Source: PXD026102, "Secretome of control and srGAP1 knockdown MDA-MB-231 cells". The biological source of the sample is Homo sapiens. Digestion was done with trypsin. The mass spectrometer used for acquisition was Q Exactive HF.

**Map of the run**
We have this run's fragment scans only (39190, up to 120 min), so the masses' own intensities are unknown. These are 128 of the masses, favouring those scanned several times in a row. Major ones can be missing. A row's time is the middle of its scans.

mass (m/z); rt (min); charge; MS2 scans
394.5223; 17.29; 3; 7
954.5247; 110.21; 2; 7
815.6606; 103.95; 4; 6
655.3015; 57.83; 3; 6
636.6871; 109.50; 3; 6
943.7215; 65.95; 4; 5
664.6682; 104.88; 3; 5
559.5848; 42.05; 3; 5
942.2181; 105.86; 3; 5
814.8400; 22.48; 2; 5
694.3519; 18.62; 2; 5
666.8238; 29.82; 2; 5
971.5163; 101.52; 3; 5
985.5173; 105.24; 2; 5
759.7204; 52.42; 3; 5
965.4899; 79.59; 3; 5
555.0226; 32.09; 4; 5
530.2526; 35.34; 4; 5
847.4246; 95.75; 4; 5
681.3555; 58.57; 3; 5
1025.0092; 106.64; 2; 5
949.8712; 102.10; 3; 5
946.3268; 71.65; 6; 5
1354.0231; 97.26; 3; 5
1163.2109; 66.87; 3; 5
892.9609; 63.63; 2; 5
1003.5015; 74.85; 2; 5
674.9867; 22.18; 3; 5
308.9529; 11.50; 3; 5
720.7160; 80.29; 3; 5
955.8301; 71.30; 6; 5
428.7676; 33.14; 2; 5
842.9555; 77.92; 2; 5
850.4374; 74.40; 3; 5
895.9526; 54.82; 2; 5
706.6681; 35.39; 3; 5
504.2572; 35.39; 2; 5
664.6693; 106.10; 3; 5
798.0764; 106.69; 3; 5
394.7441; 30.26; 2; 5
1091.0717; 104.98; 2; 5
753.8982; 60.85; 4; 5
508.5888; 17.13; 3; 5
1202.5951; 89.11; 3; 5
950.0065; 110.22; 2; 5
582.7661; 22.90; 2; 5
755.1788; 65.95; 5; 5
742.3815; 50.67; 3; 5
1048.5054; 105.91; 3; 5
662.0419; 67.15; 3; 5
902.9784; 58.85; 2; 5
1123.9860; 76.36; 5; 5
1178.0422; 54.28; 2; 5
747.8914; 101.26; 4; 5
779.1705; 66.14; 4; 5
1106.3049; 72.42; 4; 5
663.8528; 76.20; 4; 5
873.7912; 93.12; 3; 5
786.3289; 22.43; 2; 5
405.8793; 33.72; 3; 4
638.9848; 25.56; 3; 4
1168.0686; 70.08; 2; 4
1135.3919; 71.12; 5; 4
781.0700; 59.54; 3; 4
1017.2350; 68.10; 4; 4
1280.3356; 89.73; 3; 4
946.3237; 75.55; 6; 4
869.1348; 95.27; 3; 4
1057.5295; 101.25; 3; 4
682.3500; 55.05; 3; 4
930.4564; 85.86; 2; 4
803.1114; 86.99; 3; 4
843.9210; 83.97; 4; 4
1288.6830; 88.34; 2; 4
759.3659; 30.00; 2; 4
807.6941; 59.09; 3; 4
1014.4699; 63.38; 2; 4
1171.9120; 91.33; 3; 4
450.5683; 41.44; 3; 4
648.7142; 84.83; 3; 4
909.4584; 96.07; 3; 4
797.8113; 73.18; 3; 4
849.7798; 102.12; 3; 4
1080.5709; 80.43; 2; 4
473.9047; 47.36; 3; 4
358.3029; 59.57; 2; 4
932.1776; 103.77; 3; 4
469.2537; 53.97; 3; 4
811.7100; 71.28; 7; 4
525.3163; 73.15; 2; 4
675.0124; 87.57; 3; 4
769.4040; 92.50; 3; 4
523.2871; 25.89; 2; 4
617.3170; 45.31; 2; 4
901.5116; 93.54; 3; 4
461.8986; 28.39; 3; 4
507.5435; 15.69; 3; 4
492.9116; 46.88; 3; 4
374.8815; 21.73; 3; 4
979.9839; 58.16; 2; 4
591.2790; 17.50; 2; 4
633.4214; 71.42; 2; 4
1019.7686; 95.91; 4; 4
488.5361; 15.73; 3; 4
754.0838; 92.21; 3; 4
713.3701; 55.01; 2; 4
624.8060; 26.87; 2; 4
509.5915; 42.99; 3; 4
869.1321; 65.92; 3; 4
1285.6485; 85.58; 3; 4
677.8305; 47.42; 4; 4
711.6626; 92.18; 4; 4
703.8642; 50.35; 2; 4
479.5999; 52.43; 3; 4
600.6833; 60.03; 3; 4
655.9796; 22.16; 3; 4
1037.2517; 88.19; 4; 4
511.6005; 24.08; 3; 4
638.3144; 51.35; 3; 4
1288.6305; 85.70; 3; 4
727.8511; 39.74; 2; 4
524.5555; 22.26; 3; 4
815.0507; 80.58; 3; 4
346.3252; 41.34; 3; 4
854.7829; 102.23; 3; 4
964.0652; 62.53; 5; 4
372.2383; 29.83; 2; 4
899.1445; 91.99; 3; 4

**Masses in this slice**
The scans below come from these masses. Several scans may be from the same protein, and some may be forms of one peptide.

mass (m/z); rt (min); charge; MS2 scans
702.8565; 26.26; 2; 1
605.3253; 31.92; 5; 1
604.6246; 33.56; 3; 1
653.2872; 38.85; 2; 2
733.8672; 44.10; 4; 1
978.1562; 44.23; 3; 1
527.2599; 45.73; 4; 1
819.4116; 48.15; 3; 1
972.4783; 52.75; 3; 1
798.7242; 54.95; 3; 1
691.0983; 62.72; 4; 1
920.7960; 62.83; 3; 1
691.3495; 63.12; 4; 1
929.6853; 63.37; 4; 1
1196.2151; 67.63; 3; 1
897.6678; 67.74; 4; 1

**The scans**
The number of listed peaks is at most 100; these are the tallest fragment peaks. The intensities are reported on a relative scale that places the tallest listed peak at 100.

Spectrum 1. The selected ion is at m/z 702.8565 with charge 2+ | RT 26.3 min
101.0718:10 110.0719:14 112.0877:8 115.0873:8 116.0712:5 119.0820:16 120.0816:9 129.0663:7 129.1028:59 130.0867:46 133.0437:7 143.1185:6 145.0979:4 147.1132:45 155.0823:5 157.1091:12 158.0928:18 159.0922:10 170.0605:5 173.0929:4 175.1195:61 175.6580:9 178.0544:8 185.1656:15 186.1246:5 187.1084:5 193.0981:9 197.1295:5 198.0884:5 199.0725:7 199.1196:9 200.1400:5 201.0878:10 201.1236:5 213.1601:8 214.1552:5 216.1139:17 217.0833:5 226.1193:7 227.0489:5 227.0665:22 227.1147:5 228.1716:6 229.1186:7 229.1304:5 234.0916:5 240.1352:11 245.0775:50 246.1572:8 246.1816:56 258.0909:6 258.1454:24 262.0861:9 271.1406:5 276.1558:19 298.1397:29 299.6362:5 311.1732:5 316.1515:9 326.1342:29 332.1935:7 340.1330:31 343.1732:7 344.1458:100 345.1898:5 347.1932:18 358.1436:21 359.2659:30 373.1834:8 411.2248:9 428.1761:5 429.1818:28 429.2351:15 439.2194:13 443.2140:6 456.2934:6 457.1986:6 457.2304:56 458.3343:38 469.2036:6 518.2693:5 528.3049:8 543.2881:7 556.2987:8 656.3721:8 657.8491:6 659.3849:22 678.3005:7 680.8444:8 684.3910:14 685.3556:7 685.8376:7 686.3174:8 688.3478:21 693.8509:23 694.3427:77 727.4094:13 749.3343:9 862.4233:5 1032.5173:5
Call: RSEGLLAC(+57.02)GTNAR
Chance of being right: 0.99
Next best: none
Protein: Semaphorin-7A (SEMA7A, O75326)
Interpreted peaks: 112.0877 -> imm. R-NH3, 133.0437 -> imm. C(cam), 157.1091 -> y1-H2O, 158.0928 -> y1-NH3, 175.1195 -> y1, 227.1147 -> b2-NH3, 229.1304 -> y2-NH3, 246.1572 -> y2, 343.1732 -> y3-NH3, 345.1898 -> a3, 373.1834 -> b3, 518.2693 -> y5, 543.2881 -> b5, 656.3721 -> b6, 678.3005 -> y6, 693.8509 -> precursor-H2O²⁺, 694.3427 -> precursor-NH3²⁺, 727.4094 -> b7, 749.3343 -> y7, 862.4233 -> y8, 1032.5173 -> y10

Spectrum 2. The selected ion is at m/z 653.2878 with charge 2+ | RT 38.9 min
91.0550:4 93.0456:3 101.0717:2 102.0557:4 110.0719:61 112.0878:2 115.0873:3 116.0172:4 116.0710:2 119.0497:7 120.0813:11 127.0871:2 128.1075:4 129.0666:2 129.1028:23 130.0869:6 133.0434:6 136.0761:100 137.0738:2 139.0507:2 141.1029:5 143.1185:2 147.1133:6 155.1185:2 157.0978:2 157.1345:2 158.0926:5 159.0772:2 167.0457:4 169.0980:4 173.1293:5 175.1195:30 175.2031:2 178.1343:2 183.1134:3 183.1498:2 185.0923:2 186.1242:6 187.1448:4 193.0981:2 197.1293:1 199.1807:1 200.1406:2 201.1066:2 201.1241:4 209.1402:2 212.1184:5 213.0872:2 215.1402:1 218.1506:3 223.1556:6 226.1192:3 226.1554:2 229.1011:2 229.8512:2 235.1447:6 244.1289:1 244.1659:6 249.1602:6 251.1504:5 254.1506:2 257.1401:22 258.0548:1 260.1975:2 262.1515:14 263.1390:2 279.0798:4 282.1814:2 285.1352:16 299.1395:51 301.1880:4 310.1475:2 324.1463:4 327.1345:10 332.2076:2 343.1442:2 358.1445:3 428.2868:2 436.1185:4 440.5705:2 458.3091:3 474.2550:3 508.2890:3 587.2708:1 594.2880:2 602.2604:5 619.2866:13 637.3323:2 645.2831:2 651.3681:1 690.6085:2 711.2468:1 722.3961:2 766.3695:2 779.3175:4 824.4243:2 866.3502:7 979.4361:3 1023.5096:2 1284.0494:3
Call: YYLSC(+57.02)PMESR
Chance of being right: 0.99
Next best: none
Protein: Semaphorin-7A (SEMA7A, O75326)
Interpreted peaks: 102.0557 -> imm. E, 112.0878 -> imm. R-NH3, 133.0434 -> imm. C(cam), 136.0761 -> imm. Y, 158.0926 -> y1-NH3, 175.1195 -> y1, 262.1515 -> y2, 299.1395 -> a2, 310.1475 -> y5²⁺, 327.1345 -> b2, 358.1445 -> internal PME, 602.2604 -> y5-NH3, 619.2866 -> y5, 779.3175 -> y6, 866.3502 -> y7, 979.4361 -> y8

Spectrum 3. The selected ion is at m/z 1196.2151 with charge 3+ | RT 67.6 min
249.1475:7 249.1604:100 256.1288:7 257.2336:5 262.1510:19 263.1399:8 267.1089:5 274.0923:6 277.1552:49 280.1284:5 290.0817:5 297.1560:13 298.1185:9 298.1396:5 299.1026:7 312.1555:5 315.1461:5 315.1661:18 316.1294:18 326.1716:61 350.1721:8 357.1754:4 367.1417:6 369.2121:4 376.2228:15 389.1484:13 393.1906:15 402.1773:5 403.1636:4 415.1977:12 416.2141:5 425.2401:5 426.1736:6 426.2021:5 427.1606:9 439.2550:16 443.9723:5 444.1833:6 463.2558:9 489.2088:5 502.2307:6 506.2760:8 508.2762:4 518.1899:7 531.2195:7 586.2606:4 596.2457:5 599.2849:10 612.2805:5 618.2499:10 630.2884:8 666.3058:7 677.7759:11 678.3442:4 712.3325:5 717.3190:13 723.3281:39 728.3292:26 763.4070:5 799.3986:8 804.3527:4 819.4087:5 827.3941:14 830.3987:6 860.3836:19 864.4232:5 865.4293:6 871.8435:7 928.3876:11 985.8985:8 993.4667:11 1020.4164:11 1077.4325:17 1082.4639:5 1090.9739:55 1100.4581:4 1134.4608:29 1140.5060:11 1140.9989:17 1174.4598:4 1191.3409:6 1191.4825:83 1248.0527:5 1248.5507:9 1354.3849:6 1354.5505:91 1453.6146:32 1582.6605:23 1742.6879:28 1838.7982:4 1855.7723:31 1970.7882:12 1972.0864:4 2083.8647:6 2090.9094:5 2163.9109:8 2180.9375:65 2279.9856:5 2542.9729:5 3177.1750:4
Call: LYVSSQWEVSQVPLDLC(+57.02)EVYGGGC(+57.02)HGC(+57.02)LMSR
Chance of being right: 0.99
Next best: none
Protein: Semaphorin-7A (SEMA7A, O75326)
Interpreted peaks: 249.1604 -> a2, 262.1510 -> y2, 263.1399 -> internal YV, 277.1552 -> b2, 290.0817 -> internal C(+57.02)E, 297.1560 -> internal VSQ-H2O, 298.1185 -> internal WE-H2O, 315.1461 -> internal QW, 315.1661 -> internal VSQ, 316.1294 -> internal WE, 326.1716 -> internal PLD, 350.1721 -> internal YVS, 376.2228 -> b3, 389.1484 -> internal DLC(+57.02), 393.1906 -> y3, 402.1773 -> internal SQW, 403.1636 -> internal LC(+57.02)E, 415.1977 -> internal WEV, 425.2401 -> internal VPLD, 439.2550 -> internal PLDL, 463.2558 -> b4, 489.2088 -> internal SSQW, 502.2307 -> internal WEVS, 506.2760 -> y4, 518.1899 -> internal DLC(+57.02)E, 531.2195 -> internal SQWE, 596.2457 -> y11²⁺, 599.2849 -> internal PLDLC(+57.02), 666.3058 -> y5, 677.7759 -> y12²⁺, 678.3442 -> b6, 723.3281 -> y6, 728.3292 -> internal PLDLC(+57.02)E, 860.3836 -> y7, 864.4232 -> b7, 871.8435 -> y15²⁺, 928.3876 -> y16²⁺, 985.8985 -> y17²⁺, 993.4667 -> b8, 1020.4164 -> y8, 1077.4325 -> y9, 1082.4639 -> y19-NH3²⁺, 1090.9739 -> y19²⁺, 1134.4608 -> y10, 1140.5060 -> y20²⁺, 1140.9989 -> y20²⁺ M+1, 1174.4598 -> y11-NH3, 1191.4825 -> y11, 1248.0527 -> y22²⁺, 1248.5507 -> y22²⁺ M+1, 1354.5505 -> y12, 1453.6146 -> y13, 1582.6605 -> y14, 1742.6879 -> y15, 1855.7723 -> y16, 1970.7882 -> y17, 2083.8647 -> y18, 2163.9109 -> y19-NH3, 2180.9375 -> y19, 2279.9856 -> y20

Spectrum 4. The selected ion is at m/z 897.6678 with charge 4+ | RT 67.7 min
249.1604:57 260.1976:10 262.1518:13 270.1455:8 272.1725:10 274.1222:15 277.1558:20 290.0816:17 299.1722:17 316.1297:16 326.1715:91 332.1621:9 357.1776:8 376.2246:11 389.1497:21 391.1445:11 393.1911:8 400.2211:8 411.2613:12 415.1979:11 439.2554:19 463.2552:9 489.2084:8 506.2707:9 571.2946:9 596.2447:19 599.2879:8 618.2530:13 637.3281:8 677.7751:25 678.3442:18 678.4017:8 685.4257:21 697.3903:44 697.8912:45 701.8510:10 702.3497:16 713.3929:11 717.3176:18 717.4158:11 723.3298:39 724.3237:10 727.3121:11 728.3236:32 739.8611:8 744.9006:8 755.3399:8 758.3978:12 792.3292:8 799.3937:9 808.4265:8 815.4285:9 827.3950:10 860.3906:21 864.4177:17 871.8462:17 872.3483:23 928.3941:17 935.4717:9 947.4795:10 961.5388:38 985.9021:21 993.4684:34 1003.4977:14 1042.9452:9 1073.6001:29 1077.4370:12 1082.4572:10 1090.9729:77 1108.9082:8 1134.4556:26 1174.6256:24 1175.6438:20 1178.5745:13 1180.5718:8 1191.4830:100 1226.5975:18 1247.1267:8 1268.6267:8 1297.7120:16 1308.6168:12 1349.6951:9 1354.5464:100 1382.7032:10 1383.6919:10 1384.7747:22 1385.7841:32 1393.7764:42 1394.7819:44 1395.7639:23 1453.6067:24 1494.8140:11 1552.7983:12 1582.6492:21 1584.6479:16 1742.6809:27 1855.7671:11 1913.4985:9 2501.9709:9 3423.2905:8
Call: LYVSSQWEVSQVPLDLC(+57.02)EVYGGGC(+57.02)HGC(+57.02)LMSR via the M+1 peak
Chance of being right: 0.90
Next best: LYVSSQWEVSQ(+0.98)VPLDLC(+57.02)EVYGGGC(+57.02)HGC(+57.02)LMSR 0.10
The extra dalton could be deamidation or an isotope peak.
Protein: Semaphorin-7A (SEMA7A, O75326)
Interpreted peaks (first sequence): 249.1604 -> a2, 262.1518 -> y2, 277.1558 -> b2, 326.1715 -> internal PLD, 332.1621 -> internal LMS, 376.2246 -> b3, 389.1497 -> internal DLC(+57.02), 393.1911 -> y3, 415.1979 -> internal WEV, 439.2554 -> internal PLDL, 463.2552 -> b4, 489.2084 -> internal SSQW, 506.2707 -> y4, 596.2447 -> y11²⁺, 599.2879 -> internal PLDLC(+57.02), 677.7751 -> y12²⁺, 678.3442 -> b6, 723.3298 -> y6, 727.3121 -> y13²⁺, 728.3236 -> internal PLDLC(+57.02)E, 860.3906 -> y7, 864.4177 -> b7, 871.8462 -> y15²⁺, 872.3483 -> y15²⁺ M+1, 928.3941 -> y16²⁺, 985.9021 -> y17²⁺, 993.4684 -> b8, 1077.4370 -> y9, 1082.4572 -> y19-NH3²⁺, 1090.9729 -> y19²⁺, 1134.4556 -> y10, 1191.4830 -> y11, 1354.5464 -> y12, 1453.6067 -> y13, 1582.6492 -> y14, 1742.6809 -> y15, 1855.7671 -> y16

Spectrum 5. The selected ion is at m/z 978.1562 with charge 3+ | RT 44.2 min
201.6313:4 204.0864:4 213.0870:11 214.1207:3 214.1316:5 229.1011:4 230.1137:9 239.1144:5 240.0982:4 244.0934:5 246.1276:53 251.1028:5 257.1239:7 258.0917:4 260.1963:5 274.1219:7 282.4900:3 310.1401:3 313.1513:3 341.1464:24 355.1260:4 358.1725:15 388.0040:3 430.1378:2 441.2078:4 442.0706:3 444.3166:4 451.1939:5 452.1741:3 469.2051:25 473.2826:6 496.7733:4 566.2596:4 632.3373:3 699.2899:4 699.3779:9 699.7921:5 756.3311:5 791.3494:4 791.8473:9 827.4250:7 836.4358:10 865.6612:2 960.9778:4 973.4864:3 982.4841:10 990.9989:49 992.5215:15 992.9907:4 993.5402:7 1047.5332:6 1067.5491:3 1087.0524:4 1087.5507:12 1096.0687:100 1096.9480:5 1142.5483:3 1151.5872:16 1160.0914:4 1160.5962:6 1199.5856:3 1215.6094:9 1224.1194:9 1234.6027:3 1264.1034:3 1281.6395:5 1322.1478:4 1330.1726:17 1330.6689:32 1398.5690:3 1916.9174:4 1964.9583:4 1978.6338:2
Call: C(+57.02)LPDQQPIPTETFQVADRHPEVAQR
Chance of being right: 0.99
Next best: none
Protein: Semaphorin-7A (SEMA7A, O75326)
Interpreted peaks: 213.0870 -> internal PD, 244.0934 -> internal DQ, 246.1276 -> a2, 257.1239 -> internal QQ, 274.1219 -> b2, 341.1464 -> internal PDQ, 469.2051 -> internal PDQQ, 473.2826 -> y4, 496.7733 -> y8²⁺, 566.2596 -> internal PDQQP, 699.3779 -> y6, 827.4250 -> y14²⁺, 836.4358 -> y7, 982.4841 -> y17-NH3²⁺, 990.9989 -> y17²⁺, 1047.5332 -> y18²⁺, 1087.0524 -> y19-H2O²⁺, 1087.5507 -> y19-NH3²⁺, 1096.0687 -> y19²⁺, 1151.5872 -> y20-NH3²⁺, 1160.0914 -> y20²⁺, 1160.5962 -> y10-H2O, 1215.6094 -> y21-NH3²⁺, 1224.1194 -> y21²⁺, 1281.6395 -> y22²⁺, 1330.1726 -> y23²⁺, 1330.6689 -> y23²⁺ M+1

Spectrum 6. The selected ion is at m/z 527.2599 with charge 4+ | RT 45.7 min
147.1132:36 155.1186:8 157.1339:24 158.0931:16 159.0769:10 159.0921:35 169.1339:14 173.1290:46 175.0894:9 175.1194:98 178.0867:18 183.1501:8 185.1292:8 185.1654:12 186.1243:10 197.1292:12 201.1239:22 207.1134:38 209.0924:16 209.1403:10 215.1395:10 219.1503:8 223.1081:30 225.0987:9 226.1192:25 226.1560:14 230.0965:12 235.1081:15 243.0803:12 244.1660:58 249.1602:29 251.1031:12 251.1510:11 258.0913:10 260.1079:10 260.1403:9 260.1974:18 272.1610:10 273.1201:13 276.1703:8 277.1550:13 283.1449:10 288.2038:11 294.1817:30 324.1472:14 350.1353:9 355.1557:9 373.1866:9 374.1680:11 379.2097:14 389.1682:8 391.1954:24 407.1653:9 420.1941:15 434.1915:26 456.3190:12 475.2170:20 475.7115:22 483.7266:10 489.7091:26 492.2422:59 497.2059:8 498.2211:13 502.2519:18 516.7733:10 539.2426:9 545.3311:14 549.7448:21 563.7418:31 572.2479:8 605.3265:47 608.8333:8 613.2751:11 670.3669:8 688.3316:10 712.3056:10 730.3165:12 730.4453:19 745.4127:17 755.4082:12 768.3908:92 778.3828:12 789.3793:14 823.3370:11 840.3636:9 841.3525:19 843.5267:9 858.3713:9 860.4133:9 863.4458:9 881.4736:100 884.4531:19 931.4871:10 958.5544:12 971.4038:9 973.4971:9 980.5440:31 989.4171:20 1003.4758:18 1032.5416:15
Call: MQASHGETFHVLYLTTDR
Chance of being right: 0.99
Next best: none
Protein: Semaphorin-7A (SEMA7A, O75326)
Interpreted peaks: 158.0931 -> y1-NH3, 175.1194 -> y1, 243.0803 -> b2-NH3, 260.1079 -> b2, 273.1201 -> y2-NH3, 373.1866 -> y3-H2O, 374.1680 -> y3-NH3, 391.1954 -> y3, 475.2170 -> y4-NH3, 492.2422 -> y4, 563.7418 -> b10²⁺, 605.3265 -> y5, 613.2751 -> b11²⁺, 768.3908 -> y6, 881.4736 -> y7, 971.4038 -> b9-H2O, 980.5440 -> y8, 989.4171 -> b9

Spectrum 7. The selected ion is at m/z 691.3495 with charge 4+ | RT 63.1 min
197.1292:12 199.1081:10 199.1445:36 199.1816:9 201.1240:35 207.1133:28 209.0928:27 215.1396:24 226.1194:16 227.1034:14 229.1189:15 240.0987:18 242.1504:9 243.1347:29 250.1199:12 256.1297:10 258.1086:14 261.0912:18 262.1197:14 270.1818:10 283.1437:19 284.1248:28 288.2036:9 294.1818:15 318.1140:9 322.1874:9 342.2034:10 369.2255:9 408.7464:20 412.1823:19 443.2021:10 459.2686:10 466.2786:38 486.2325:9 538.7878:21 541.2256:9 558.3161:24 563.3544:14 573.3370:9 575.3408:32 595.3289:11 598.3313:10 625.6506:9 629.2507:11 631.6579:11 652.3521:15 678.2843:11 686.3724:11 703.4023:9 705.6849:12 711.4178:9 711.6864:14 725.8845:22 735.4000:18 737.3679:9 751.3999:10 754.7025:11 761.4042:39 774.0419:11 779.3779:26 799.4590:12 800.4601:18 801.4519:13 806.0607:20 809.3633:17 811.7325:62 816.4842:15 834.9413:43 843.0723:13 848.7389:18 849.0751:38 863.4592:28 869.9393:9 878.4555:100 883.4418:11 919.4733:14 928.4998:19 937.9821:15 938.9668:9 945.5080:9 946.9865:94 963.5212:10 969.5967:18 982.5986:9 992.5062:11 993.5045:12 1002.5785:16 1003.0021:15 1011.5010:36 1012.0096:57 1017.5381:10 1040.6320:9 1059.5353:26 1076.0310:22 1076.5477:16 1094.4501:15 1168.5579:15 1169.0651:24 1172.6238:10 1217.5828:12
Call: VVEPGEQEHSFAFNIMEIQPFRR via the M+2 peak
Chance of being right: 0.90
Next best: VVEPGEQ(+0.98)EHSFAFNIMEIQPFRR via the M+1 peak 0.05
The extra dalton could be deamidation or an isotope peak.
Protein: Semaphorin-7A (SEMA7A, O75326)
Interpreted peaks (first sequence): 199.1081 -> internal EP-CO, 199.1445 -> b2, 201.1240 -> internal VE-CO, 209.0928 -> internal EP-H2O, 215.1396 -> internal EI-CO, 226.1194 -> internal QP, 227.1034 -> internal EP, 229.1189 -> internal VE, 240.0987 -> internal EQ-H2O, 242.1504 -> internal IQ, 243.1347 -> internal EI, 258.1086 -> internal EQ, 261.0912 -> internal ME, 262.1197 -> internal FN, 284.1248 -> internal EPG, 408.7464 -> y6²⁺, 412.1823 -> internal PGEQ, 443.2021 -> internal HSFA, 538.7878 -> y8²⁺, 541.2256 -> internal PGEQE, 558.3161 -> y4-NH3, 575.3408 -> y4, 595.3289 -> y9²⁺, 631.6579 -> y15³⁺, 652.3521 -> y10²⁺, 678.2843 -> internal PGEQEH, 686.3724 -> y5-NH3, 703.4023 -> y5, 725.8845 -> y11²⁺, 761.4042 -> y12²⁺, 779.3779 -> y19³⁺, 799.4590 -> y6-NH3, 800.4601 -> y6-NH3 M+1, 811.7325 -> y20³⁺, 816.4842 -> y6, 834.9413 -> y13²⁺, 869.9393 -> y14-NH3²⁺, 878.4555 -> y14²⁺, 928.4998 -> y7-NH3, 937.9821 -> y15-H2O²⁺, 946.9865 -> y15²⁺, 1003.0021 -> y16-NH3²⁺, 1011.5010 -> y16²⁺, 1012.0096 -> y16²⁺ M+1, 1059.5353 -> y8-NH3, 1168.5579 -> y19²⁺, 1169.0651 -> y19²⁺ M+1, 1172.6238 -> y9-NH3

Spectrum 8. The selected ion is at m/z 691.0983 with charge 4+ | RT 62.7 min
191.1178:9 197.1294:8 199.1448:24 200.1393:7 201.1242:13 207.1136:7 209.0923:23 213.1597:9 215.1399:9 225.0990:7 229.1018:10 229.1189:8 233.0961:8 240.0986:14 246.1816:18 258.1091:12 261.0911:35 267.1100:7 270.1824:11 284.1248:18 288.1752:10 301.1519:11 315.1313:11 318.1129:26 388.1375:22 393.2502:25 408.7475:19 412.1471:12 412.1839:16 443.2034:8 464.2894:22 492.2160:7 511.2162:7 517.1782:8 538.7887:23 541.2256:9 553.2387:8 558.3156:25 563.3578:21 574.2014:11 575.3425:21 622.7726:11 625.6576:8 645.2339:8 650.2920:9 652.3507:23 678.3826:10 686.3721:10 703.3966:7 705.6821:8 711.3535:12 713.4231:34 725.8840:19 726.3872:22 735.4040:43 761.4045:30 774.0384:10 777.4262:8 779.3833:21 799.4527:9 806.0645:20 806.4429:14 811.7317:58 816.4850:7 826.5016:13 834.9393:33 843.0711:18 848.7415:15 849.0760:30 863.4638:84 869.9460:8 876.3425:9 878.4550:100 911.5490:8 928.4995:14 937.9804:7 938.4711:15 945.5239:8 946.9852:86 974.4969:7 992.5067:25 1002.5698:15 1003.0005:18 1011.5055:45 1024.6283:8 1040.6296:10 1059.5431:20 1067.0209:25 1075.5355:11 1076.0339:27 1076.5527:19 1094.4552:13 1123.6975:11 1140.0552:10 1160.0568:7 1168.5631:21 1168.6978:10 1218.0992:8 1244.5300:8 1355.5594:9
Call: VVEPGEQEHSFAFNIMEIQPFRR via the M+1 peak
Chance of being right: 0.99
Next best: none
Protein: Semaphorin-7A (SEMA7A, O75326)
Interpreted peaks: 199.1448 -> b2, 201.1242 -> internal VE-CO, 225.0990 -> internal HS, 229.1189 -> internal VE, 233.0961 -> internal ME-CO, 240.0986 -> internal EQ-H2O, 258.1091 -> internal EQ, 261.0911 -> internal ME, 267.1100 -> internal EH, 284.1248 -> internal EPG, 288.1752 -> y4²⁺, 315.1313 -> internal GEQ, 408.7475 -> y6²⁺, 412.1839 -> internal PGEQ, 443.2034 -> internal HSFA, 538.7887 -> y8²⁺, 541.2256 -> internal PGEQE, 558.3156 -> y4-NH3, 575.3425 -> y4, 652.3507 -> y10²⁺, 686.3721 -> y5-NH3, 703.3966 -> y5, 725.8840 -> y11²⁺, 726.3872 -> y11²⁺ M+1, 761.4045 -> y12²⁺, 779.3833 -> y19³⁺, 799.4527 -> y6-NH3, 811.7317 -> y20³⁺, 816.4850 -> y6, 834.9393 -> y13²⁺, 869.9460 -> y14-NH3²⁺, 878.4550 -> y14²⁺, 928.4995 -> y7-NH3, 937.9804 -> y15-H2O²⁺, 938.4711 -> y15-NH3²⁺, 945.5239 -> y7, 946.9852 -> y15²⁺, 1003.0005 -> y16-NH3²⁺, 1011.5055 -> y16²⁺, 1059.5431 -> y8-NH3, 1067.0209 -> y17-NH3²⁺, 1075.5355 -> y17²⁺, 1076.0339 -> y17²⁺ M+1, 1140.0552 -> y18²⁺, 1160.0568 -> y19-NH3²⁺, 1168.5631 -> y19²⁺

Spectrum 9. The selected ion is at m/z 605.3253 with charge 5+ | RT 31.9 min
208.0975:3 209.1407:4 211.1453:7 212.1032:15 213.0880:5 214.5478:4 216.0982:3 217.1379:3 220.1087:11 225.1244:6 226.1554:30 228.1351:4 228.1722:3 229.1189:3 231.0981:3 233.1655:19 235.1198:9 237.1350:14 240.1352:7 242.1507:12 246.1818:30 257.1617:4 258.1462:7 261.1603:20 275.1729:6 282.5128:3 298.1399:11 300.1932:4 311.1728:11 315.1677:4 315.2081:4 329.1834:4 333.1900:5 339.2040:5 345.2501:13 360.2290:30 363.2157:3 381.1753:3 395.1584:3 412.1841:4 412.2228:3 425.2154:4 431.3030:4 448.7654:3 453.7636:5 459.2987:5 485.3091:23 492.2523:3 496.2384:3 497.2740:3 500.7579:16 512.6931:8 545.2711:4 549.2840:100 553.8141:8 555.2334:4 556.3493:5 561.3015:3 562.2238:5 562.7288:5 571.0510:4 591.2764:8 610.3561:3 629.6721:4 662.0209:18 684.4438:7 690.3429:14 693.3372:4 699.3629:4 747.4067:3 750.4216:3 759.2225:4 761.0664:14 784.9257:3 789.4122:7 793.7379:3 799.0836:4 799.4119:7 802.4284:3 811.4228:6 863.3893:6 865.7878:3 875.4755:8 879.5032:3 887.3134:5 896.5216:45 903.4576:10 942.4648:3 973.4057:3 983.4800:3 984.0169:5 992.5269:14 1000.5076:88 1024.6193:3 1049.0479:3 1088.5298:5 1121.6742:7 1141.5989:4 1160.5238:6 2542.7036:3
Call: SVLQSINPAEPHKEC(+57.02)PNPKPDKAPLQK
Chance of being right: 0.99
Next best: none
Protein: Semaphorin-7A (SEMA7A, O75326)
Interpreted peaks: 257.1617 -> y2-H2O, 258.1462 -> y2-NH3, 275.1729 -> y2, 298.1399 -> internal PAE, 300.1932 -> b3, 311.1728 -> internal LQS-H2O, 315.1677 -> internal SIN, 329.1834 -> internal LQS, 339.2040 -> internal PLQ, 363.2157 -> internal PHK, 412.1841 -> internal NPAE, 412.2228 -> internal SINP, 448.7654 -> y8²⁺, 485.3091 -> y4, 497.2740 -> b5-H2O, 555.2334 -> internal HKEC(+57.02), 556.3493 -> y5, 610.3561 -> b6-H2O, 629.6721 -> y16³⁺, 662.0209 -> y17³⁺, 684.4438 -> y6, 761.0664 -> y20³⁺, 799.0836 -> y21³⁺, 799.4119 -> y21³⁺ M+1, 802.4284 -> y14-H2O²⁺, 811.4228 -> y14²⁺, 865.7878 -> y23³⁺, 875.4755 -> y15²⁺, 879.5032 -> y8-NH3, 896.5216 -> y8, 942.4648 -> b17-H2O²⁺, 984.0169 -> y17-NH3²⁺, 992.5269 -> y17²⁺, 1024.6193 -> y9, 1121.6742 -> y10
Probable co-eluting peptide: LPPNVVEESAR, charge 2, m/z 605.83; its peaks: 211.1453 -> b2, 333.1900 -> y3, 591.2764 -> y5, 690.3429 -> y6, 789.4122 -> y7, 903.4576 -> y8, 1000.5076 -> y9

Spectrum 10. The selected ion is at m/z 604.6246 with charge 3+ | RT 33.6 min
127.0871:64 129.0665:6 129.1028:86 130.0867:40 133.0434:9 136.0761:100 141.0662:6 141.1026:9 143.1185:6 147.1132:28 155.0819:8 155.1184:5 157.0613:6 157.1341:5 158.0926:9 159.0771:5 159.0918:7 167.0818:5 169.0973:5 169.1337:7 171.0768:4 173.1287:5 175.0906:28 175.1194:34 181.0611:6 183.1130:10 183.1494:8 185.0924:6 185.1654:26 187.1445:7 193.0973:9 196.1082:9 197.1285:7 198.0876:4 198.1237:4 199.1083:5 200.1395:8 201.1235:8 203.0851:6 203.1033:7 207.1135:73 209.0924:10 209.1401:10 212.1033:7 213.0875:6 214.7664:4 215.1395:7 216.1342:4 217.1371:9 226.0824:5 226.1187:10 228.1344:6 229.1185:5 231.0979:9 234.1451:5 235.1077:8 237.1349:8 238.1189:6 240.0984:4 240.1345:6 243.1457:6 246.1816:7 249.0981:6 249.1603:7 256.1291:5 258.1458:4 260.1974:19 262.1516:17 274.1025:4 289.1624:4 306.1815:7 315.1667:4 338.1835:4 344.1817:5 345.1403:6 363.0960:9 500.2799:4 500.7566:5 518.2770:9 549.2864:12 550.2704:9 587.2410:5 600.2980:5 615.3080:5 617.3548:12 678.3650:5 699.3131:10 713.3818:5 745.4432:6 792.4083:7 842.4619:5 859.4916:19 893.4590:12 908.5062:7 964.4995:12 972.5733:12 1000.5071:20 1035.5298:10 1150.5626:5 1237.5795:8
Call: AMLVC(+57.02)SDAATNKNFNR
Chance of being right: 0.90
Next best: none
Protein: Semaphorin-7A (SEMA7A, O75326)
Interpreted peaks: 133.0434 -> imm. C(cam), 158.0926 -> y1-NH3, 175.0906 -> a2, 175.1194 -> y1, 203.0851 -> b2, 289.1624 -> y2, 518.2770 -> y9²⁺, 550.2704 -> y4, 678.3650 -> y5, 699.3131 -> y12²⁺, 792.4083 -> y6, 893.4590 -> y7, 964.4995 -> y8, 1035.5298 -> y9, 1150.5626 -> y10, 1237.5795 -> y11

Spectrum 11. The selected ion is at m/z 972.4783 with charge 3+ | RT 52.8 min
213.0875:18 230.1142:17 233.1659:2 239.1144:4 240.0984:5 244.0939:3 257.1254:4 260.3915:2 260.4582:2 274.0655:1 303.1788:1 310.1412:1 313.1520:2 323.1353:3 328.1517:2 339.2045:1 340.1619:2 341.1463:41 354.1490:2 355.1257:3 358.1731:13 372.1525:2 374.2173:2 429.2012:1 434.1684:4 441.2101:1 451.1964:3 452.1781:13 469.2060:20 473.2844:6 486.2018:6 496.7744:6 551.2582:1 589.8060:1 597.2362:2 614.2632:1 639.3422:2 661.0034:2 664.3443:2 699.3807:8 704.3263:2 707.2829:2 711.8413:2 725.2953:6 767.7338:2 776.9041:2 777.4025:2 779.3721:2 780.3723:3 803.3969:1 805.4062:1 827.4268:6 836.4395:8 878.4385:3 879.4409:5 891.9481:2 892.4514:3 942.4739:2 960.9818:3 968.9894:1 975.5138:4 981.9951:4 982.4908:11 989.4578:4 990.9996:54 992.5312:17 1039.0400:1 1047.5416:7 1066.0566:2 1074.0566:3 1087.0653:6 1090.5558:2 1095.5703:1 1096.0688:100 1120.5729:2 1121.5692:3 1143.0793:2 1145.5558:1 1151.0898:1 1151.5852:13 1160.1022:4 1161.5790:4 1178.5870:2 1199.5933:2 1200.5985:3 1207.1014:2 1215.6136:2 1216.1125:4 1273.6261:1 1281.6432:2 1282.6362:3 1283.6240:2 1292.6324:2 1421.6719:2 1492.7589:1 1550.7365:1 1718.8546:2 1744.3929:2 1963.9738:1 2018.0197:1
Against scan 5, the neutral mass is about 17.03 Da lighter. Shared peaks include that scan's y7, y8²⁺, y14²⁺, y17²⁺, y18²⁺, y19²⁺, y20²⁺ and y22²⁺.
Call: C(+39.99)LPDQQPIPTETFQVADRHPEVAQR
Chance of being right: 0.70
Next best: anything else 0.30
Protein: Semaphorin-7A (SEMA7A, O75326), if the peptide is right
Interpreted peaks: 213.0875 -> internal PD, 244.0939 -> internal DQ, 257.1254 -> internal QQ, 303.1788 -> y2, 310.1412 -> internal PTE-H2O, 328.1517 -> internal PTE, 339.2045 -> internal QPI, 341.1463 -> internal PDQ, 354.1490 -> b3, 372.1525 -> internal DQQ, 374.2173 -> y3, 429.2012 -> internal PTET, 469.2060 -> internal PDQQ, 473.2844 -> y4, 496.7744 -> y8²⁺, 589.8060 -> y10²⁺, 597.2362 -> b5, 639.3422 -> y11²⁺, 699.3807 -> y6, 704.3263 -> internal PTETFQ, 707.2829 -> b6-H2O, 725.2953 -> b6, 776.9041 -> y13²⁺, 777.4025 -> y13²⁺ M+1, 827.4268 -> y14²⁺, 836.4395 -> y7, 891.9481 -> y15²⁺, 892.4514 -> y15²⁺ M+1, 942.4739 -> y16²⁺, 975.5138 -> y8-NH3, 981.9951 -> y17-H2O²⁺, 982.4908 -> y17-NH3²⁺, 990.9996 -> y17²⁺, 1047.5416 -> y18²⁺, 1087.0653 -> y19-H2O²⁺, 1096.0688 -> y19²⁺, 1151.0898 -> y20-H2O²⁺, 1151.5852 -> y20-NH3²⁺, 1160.1022 -> y20²⁺, 1161.5790 -> y10-NH3, 1215.6136 -> y21-NH3²⁺, 1216.1125 -> y21-NH3²⁺ M+1, 1281.6432 -> y22²⁺, 1963.9738 -> y17-NH3

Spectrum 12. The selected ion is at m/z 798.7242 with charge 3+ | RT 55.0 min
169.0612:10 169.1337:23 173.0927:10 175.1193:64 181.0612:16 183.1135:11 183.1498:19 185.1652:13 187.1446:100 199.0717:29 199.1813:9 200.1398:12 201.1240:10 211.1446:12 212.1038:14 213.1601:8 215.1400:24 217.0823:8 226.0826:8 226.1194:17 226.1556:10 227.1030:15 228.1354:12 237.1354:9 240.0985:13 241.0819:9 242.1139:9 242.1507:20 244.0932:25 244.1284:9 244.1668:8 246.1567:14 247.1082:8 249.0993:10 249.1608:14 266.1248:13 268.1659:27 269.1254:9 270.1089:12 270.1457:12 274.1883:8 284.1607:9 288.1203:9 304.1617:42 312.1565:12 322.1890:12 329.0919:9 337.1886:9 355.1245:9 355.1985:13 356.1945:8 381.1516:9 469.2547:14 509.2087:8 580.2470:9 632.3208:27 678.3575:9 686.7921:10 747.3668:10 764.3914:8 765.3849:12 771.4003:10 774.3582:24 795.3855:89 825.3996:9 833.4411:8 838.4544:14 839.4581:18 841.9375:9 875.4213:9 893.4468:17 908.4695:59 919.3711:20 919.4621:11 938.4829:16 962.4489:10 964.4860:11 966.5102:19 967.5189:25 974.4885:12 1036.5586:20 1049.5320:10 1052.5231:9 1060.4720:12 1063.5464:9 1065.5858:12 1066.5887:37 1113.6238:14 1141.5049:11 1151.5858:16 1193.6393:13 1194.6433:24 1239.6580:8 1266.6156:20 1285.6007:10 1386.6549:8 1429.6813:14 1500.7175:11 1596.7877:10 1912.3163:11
Call: ATIVHQDQAYDDKIYYFFR via the M+1 peak
Chance of being right: 0.90
Next best: none
Protein: Semaphorin-7A (SEMA7A, O75326)
Interpreted peaks: 173.0927 -> b2, 175.1193 -> y1, 268.1659 -> b3-H2O, 322.1890 -> y2, 381.1516 -> internal HQD, 469.2547 -> y3, 509.2087 -> internal HQDQ, 632.3208 -> y4, 765.3849 -> b7, 795.3855 -> y5, 893.4468 -> b8, 908.4695 -> y6, 964.4860 -> b9, 1036.5586 -> y7, 1151.5858 -> y8, 1266.6156 -> y9, 1429.6813 -> y10, 1500.7175 -> y11

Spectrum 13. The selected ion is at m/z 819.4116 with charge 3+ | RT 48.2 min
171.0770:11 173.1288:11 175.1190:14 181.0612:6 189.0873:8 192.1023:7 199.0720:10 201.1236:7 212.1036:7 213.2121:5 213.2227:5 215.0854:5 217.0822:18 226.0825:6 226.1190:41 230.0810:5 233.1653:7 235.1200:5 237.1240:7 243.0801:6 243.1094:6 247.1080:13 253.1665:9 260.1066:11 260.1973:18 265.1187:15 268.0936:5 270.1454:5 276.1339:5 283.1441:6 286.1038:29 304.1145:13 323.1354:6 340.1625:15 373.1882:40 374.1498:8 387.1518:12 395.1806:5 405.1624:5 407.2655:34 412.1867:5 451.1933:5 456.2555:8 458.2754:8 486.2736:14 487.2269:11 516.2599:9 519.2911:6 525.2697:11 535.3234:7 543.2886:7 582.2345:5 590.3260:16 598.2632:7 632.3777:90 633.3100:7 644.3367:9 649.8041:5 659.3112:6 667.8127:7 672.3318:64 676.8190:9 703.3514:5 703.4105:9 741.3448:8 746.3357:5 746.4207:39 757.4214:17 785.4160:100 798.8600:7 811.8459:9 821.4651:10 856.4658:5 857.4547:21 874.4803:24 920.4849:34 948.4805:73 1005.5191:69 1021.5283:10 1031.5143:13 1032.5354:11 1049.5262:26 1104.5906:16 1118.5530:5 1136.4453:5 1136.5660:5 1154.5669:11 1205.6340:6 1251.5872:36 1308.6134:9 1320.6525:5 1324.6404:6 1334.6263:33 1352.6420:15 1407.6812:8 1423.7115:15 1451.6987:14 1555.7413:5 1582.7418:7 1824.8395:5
Call: IRGESELYTSDTVMQNPQFIK
Chance of being right: 0.99
Next best: none
Protein: Semaphorin-7A (SEMA7A, O75326)
Interpreted peaks: 171.0770 -> internal TS-H2O, 173.1288 -> internal TV-CO, 189.0873 -> internal TS, 199.0720 -> internal ES-H2O, 201.1236 -> internal TV, 212.1036 -> internal NP, 217.0822 -> internal ES, 226.1190 -> internal PQ, 237.1240 -> internal YT-CO, 243.1094 -> internal QN, 247.1080 -> internal YT-H2O, 253.1665 -> b2-NH3, 260.1066 -> internal MQ, 260.1973 -> y2, 265.1187 -> internal YT, 276.1339 -> internal QF, 286.1038 -> internal TSD-H2O, 304.1145 -> internal TSD, 340.1625 -> internal QNP, 373.1882 -> internal PQF, 374.1498 -> internal MQN, 405.1624 -> internal TSDT, 407.2655 -> y3, 456.2555 -> b4, 486.2736 -> internal PQFI, 487.2269 -> internal NPQF, 516.2599 -> b9-H2O²⁺, 525.2697 -> b9²⁺, 535.3234 -> y4, 543.2886 -> b5, 632.3777 -> y5, 644.3367 -> a6, 667.8127 -> b12-H2O²⁺, 672.3318 -> b6, 676.8190 -> b12²⁺, 746.4207 -> y6, 757.4214 -> a7, 785.4160 -> b7, 857.4547 -> y7-NH3, 874.4803 -> y7, 920.4849 -> a8, 948.4805 -> b8, 1005.5191 -> y8, 1021.5283 -> a9, 1031.5143 -> b9-H2O, 1049.5262 -> b9, 1104.5906 -> y9, 1118.5530 -> b10-H2O, 1136.5660 -> b10, 1205.6340 -> y10, 1251.5872 -> b11, 1320.6525 -> y11, 1324.6404 -> a12, 1334.6263 -> b12-H2O, 1352.6420 -> b12, 1423.7115 -> a13, 1451.6987 -> b13, 1582.7418 -> b14, 1824.8395 -> b16

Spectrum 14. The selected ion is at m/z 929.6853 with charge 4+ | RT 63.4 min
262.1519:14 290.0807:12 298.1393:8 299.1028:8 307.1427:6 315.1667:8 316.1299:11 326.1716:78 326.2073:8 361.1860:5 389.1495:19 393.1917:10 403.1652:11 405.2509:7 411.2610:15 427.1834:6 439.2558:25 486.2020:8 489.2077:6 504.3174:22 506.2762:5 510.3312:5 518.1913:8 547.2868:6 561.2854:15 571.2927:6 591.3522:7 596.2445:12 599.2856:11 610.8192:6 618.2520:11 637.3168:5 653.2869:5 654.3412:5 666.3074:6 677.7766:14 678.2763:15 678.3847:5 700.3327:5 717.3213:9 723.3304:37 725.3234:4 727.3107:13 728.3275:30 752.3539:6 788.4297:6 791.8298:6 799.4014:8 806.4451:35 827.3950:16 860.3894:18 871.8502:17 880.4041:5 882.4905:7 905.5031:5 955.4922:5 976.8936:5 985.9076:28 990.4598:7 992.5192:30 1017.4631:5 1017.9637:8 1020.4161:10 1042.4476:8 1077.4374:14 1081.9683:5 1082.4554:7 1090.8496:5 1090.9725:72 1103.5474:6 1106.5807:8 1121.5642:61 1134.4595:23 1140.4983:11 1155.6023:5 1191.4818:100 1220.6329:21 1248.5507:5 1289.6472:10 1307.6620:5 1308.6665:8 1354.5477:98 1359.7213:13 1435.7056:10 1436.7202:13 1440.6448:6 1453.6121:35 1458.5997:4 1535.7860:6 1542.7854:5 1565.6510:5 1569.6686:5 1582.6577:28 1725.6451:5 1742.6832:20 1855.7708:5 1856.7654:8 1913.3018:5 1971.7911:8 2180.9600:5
Against scan 3, this peptide measures about 129.09 Da heavier. Shared peaks include scan 3's y14, y15, y15²⁺, y16, y17²⁺, y19, y19²⁺ and y20²⁺.
Call: KLYVSSQWEVSQ(+0.98)VPLDLC(+57.02)EVYGGGC(+57.02)HGC(+57.02)LMSR
Chance of being right: 0.80
Next best: KLYVSSQWEVSQVPLDLC(+57.02)EVYGGGC(+57.02)HGC(+57.02)LMSR via the M+1 peak 0.10
The extra dalton could be deamidation or an isotope peak.
Protein: Semaphorin-7A (SEMA7A, O75326)
Interpreted peaks (first sequence): 262.1519 -> y2, 290.0807 -> internal C(+57.02)E, 316.1299 -> internal WE, 326.1716 -> internal Q(+0.98)VP, 389.1495 -> internal DLC(+57.02), 393.1917 -> y3, 403.1652 -> internal LC(+57.02)E, 405.2509 -> b3, 439.2558 -> internal Q(+0.98)VPL, 489.2077 -> internal SSQW, 504.3174 -> b4, 506.2762 -> y4, 518.1913 -> internal DLC(+57.02)E, 561.2854 -> b9²⁺, 591.3522 -> b5, 596.2445 -> y11²⁺, 599.2856 -> internal PLDLC(+57.02), 610.8192 -> b10²⁺, 654.3412 -> b11²⁺, 666.3074 -> y5, 677.7766 -> y12²⁺, 678.2763 -> y12²⁺ M+1, 678.3847 -> b6, 723.3304 -> y6, 727.3107 -> y13²⁺, 728.3275 -> internal PLDLC(+57.02)E, 788.4297 -> b7-H2O, 791.8298 -> y14²⁺, 806.4451 -> b7, 860.3894 -> y7, 871.8502 -> y15²⁺, 976.8936 -> y17-H2O²⁺, 985.9076 -> y17²⁺, 992.5192 -> b8, 1017.4631 -> b27³⁺, 1020.4161 -> y8, 1042.4476 -> y18²⁺, 1077.4374 -> y9, 1081.9683 -> y19-H2O²⁺, 1082.4554 -> y19-NH3²⁺, 1090.9725 -> y19²⁺, 1103.5474 -> b9-H2O, 1121.5642 -> b9, 1134.4595 -> y10, 1140.4983 -> y20²⁺, 1191.4818 -> y11, 1220.6329 -> b10, 1248.5507 -> y22²⁺, 1289.6472 -> b11-H2O, 1307.6620 -> b11, 1308.6665 -> b11 M+1, 1354.5477 -> y12, 1436.7202 -> b12, 1453.6121 -> y13, 1535.7860 -> b13, 1565.6510 -> y14-NH3, 1582.6577 -> y14, 1725.6451 -> y15-NH3, 1742.6832 -> y15, 1855.7708 -> y16, 1856.7654 -> y16 M+1, 2180.9600 -> y19

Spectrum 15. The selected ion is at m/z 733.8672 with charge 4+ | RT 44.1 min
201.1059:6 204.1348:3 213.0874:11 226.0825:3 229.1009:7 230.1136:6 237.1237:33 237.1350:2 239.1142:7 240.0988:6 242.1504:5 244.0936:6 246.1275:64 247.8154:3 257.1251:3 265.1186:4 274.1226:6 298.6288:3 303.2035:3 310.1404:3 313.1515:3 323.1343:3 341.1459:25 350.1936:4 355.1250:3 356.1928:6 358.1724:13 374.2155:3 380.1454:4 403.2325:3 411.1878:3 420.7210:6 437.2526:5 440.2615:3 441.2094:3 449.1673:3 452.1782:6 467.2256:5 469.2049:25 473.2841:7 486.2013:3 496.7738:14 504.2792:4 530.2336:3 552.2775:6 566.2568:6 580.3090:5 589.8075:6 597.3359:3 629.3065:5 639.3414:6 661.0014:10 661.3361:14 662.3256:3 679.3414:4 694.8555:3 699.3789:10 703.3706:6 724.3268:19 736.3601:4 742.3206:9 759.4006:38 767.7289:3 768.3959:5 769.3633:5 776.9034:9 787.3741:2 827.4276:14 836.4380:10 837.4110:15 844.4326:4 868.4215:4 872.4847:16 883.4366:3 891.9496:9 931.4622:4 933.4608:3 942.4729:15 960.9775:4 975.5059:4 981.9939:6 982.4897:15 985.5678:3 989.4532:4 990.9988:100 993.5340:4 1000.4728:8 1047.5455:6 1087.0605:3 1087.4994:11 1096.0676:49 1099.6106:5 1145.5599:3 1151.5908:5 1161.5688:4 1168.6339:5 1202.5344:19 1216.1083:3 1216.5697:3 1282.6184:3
The same neutral mass as scan 5, in a different charge state and at about the same time. The peaks in common include scan 5's y4, y6, y7, y8²⁺, y14²⁺, y17²⁺, y18²⁺ and y19²⁺.
Call: C(+57.02)LPDQQPIPTETFQVADRHPEVAQR
Chance of being right: 0.99
Next best: none
Protein: Semaphorin-7A (SEMA7A, O75326)
Interpreted peaks: 213.0874 -> internal PD, 244.0936 -> internal DQ, 246.1275 -> a2, 257.1251 -> internal QQ, 274.1226 -> b2, 341.1459 -> internal PDQ, 350.1936 -> y6²⁺, 374.2155 -> y3, 469.2049 -> internal PDQQ, 473.2841 -> y4, 486.2013 -> b4, 496.7738 -> y8²⁺, 566.2568 -> internal PDQQP, 589.8075 -> y10²⁺, 639.3414 -> y11²⁺, 661.0014 -> y17³⁺, 661.3361 -> y17³⁺ M+1, 679.3414 -> internal PDQQPI, 694.8555 -> y12-NH3²⁺, 699.3789 -> y6, 703.3706 -> y12²⁺, 742.3206 -> b6, 768.3959 -> y13-NH3²⁺, 776.9034 -> y13²⁺, 827.4276 -> y14²⁺, 836.4380 -> y7, 883.4366 -> y15-NH3²⁺, 891.9496 -> y15²⁺, 933.4608 -> y16-H2O²⁺, 942.4729 -> y16²⁺, 975.5059 -> y8-NH3, 981.9939 -> y17-H2O²⁺, 982.4897 -> y17-NH3²⁺, 990.9988 -> y17²⁺, 1047.5455 -> y18²⁺, 1087.0605 -> y19-H2O²⁺, 1096.0676 -> y19²⁺, 1151.5908 -> y20-NH3²⁺, 1161.5688 -> y10-NH3

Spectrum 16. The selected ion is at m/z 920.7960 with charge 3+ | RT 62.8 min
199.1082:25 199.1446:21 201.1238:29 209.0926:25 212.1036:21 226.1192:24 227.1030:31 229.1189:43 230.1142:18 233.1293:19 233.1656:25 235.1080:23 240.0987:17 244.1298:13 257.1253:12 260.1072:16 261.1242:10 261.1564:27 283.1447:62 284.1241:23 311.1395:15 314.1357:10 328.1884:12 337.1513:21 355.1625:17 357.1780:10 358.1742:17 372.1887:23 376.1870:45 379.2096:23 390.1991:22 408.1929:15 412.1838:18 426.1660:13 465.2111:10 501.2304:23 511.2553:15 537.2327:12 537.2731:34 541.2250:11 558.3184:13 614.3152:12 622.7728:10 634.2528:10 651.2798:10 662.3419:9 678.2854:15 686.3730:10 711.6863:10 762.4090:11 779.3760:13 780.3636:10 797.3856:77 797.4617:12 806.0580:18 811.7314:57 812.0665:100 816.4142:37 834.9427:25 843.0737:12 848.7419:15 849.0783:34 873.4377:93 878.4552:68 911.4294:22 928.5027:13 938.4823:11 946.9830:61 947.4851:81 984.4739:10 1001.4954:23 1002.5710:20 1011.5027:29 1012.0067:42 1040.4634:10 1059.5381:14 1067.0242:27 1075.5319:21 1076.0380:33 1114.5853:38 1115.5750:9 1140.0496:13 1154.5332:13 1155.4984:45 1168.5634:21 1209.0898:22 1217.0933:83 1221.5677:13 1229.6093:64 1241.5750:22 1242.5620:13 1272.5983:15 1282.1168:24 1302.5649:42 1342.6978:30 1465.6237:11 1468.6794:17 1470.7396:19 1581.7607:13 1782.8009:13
Call: VVEPGEQEHSFAFNIMEIQPFRR
Chance of being right: 0.90
Next best: none
Protein: Semaphorin-7A (SEMA7A, O75326)
Interpreted peaks: 199.1446 -> b2, 328.1884 -> b3, 558.3184 -> y4-NH3, 686.3730 -> y5-NH3, 811.7314 -> y20³⁺, 812.0665 -> y20³⁺ M+1, 834.9427 -> y13²⁺, 878.4552 -> y14²⁺, 928.5027 -> y7-NH3, 938.4823 -> y15-NH3²⁺, 946.9830 -> y15²⁺, 947.4851 -> y15²⁺ M+1, 1011.5027 -> y16²⁺, 1012.0067 -> y16²⁺ M+1, 1059.5381 -> y8-NH3, 1067.0242 -> y17-NH3²⁺, 1075.5319 -> y17²⁺, 1076.0380 -> y17²⁺ M+1, 1140.0496 -> y18²⁺, 1168.5634 -> y19²⁺, 1217.0933 -> y20²⁺, 1221.5677 -> b11-H2O, 1272.5983 -> y21-H2O²⁺
Probable co-eluting peptide: IDFYFDENPYFENK, charge 2, m/z 920.91; its peaks: 229.1189 -> b2, 261.1564 -> y2, 376.1870 -> b3, 390.1991 -> y3, 797.3856 -> y6, 911.4294 -> y7, 1040.4634 -> y8, 1155.4984 -> y9, 1302.5649 -> y10, 1465.6237 -> y11

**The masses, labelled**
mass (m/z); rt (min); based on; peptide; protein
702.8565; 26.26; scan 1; RSEGLLAC(+57.02)GTNAR; SEMA7A
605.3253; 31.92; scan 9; SVLQSINPAEPHKEC(+57.02)PNPKPDKAPLQK; SEMA7A
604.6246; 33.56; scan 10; AMLVC(+57.02)SDAATNKNFNR; SEMA7A
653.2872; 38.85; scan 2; YYLSC(+57.02)PMESR; SEMA7A
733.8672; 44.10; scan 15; C(+57.02)LPDQQPIPTETFQVADRHPEVAQR; SEMA7A
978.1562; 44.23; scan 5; C(+57.02)LPDQQPIPTETFQVADRHPEVAQR; SEMA7A
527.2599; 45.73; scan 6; MQASHGETFHVLYLTTDR; SEMA7A
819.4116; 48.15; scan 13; IRGESELYTSDTVMQNPQFIK; SEMA7A
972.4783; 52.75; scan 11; C(+39.99)LPDQQPIPTETFQVADRHPEVAQR (uncertain); SEMA7A, if the peptide is right
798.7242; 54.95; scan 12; ATIVHQDQAYDDKIYYFFR via the M+1 peak; SEMA7A
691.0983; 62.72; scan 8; VVEPGEQEHSFAFNIMEIQPFRR via the M+1 peak; SEMA7A
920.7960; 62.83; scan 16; VVEPGEQEHSFAFNIMEIQPFRR; SEMA7A
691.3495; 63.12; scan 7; VVEPGEQEHSFAFNIMEIQPFRR via the M+2 peak; SEMA7A
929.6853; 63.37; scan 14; KLYVSSQWEVSQ(+0.98)VPLDLC(+57.02)EVYGGGC(+57.02)HGC(+57.02)LMSR (uncertain); SEMA7A
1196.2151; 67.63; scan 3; LYVSSQWEVSQVPLDLC(+57.02)EVYGGGC(+57.02)HGC(+57.02)LMSR; SEMA7A
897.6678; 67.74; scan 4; LYVSSQWEVSQVPLDLC(+57.02)EVYGGGC(+57.02)HGC(+57.02)LMSR via the M+1 peak; SEMA7A

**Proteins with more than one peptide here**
- Scans 1, 2, 3, 4, 5, 6, 7, 8, 9, 10, 12, 13, 14, 15 and 16: 11 peptides of Semaphorin-7A (SEMA7A, O75326). These scans cover residues 136-148, 206-245, 287-302, 366-390, 416-433, 439-461, 476-507, 527-553 and 562-571 of its 666 residues. Scan 11 may belong here too.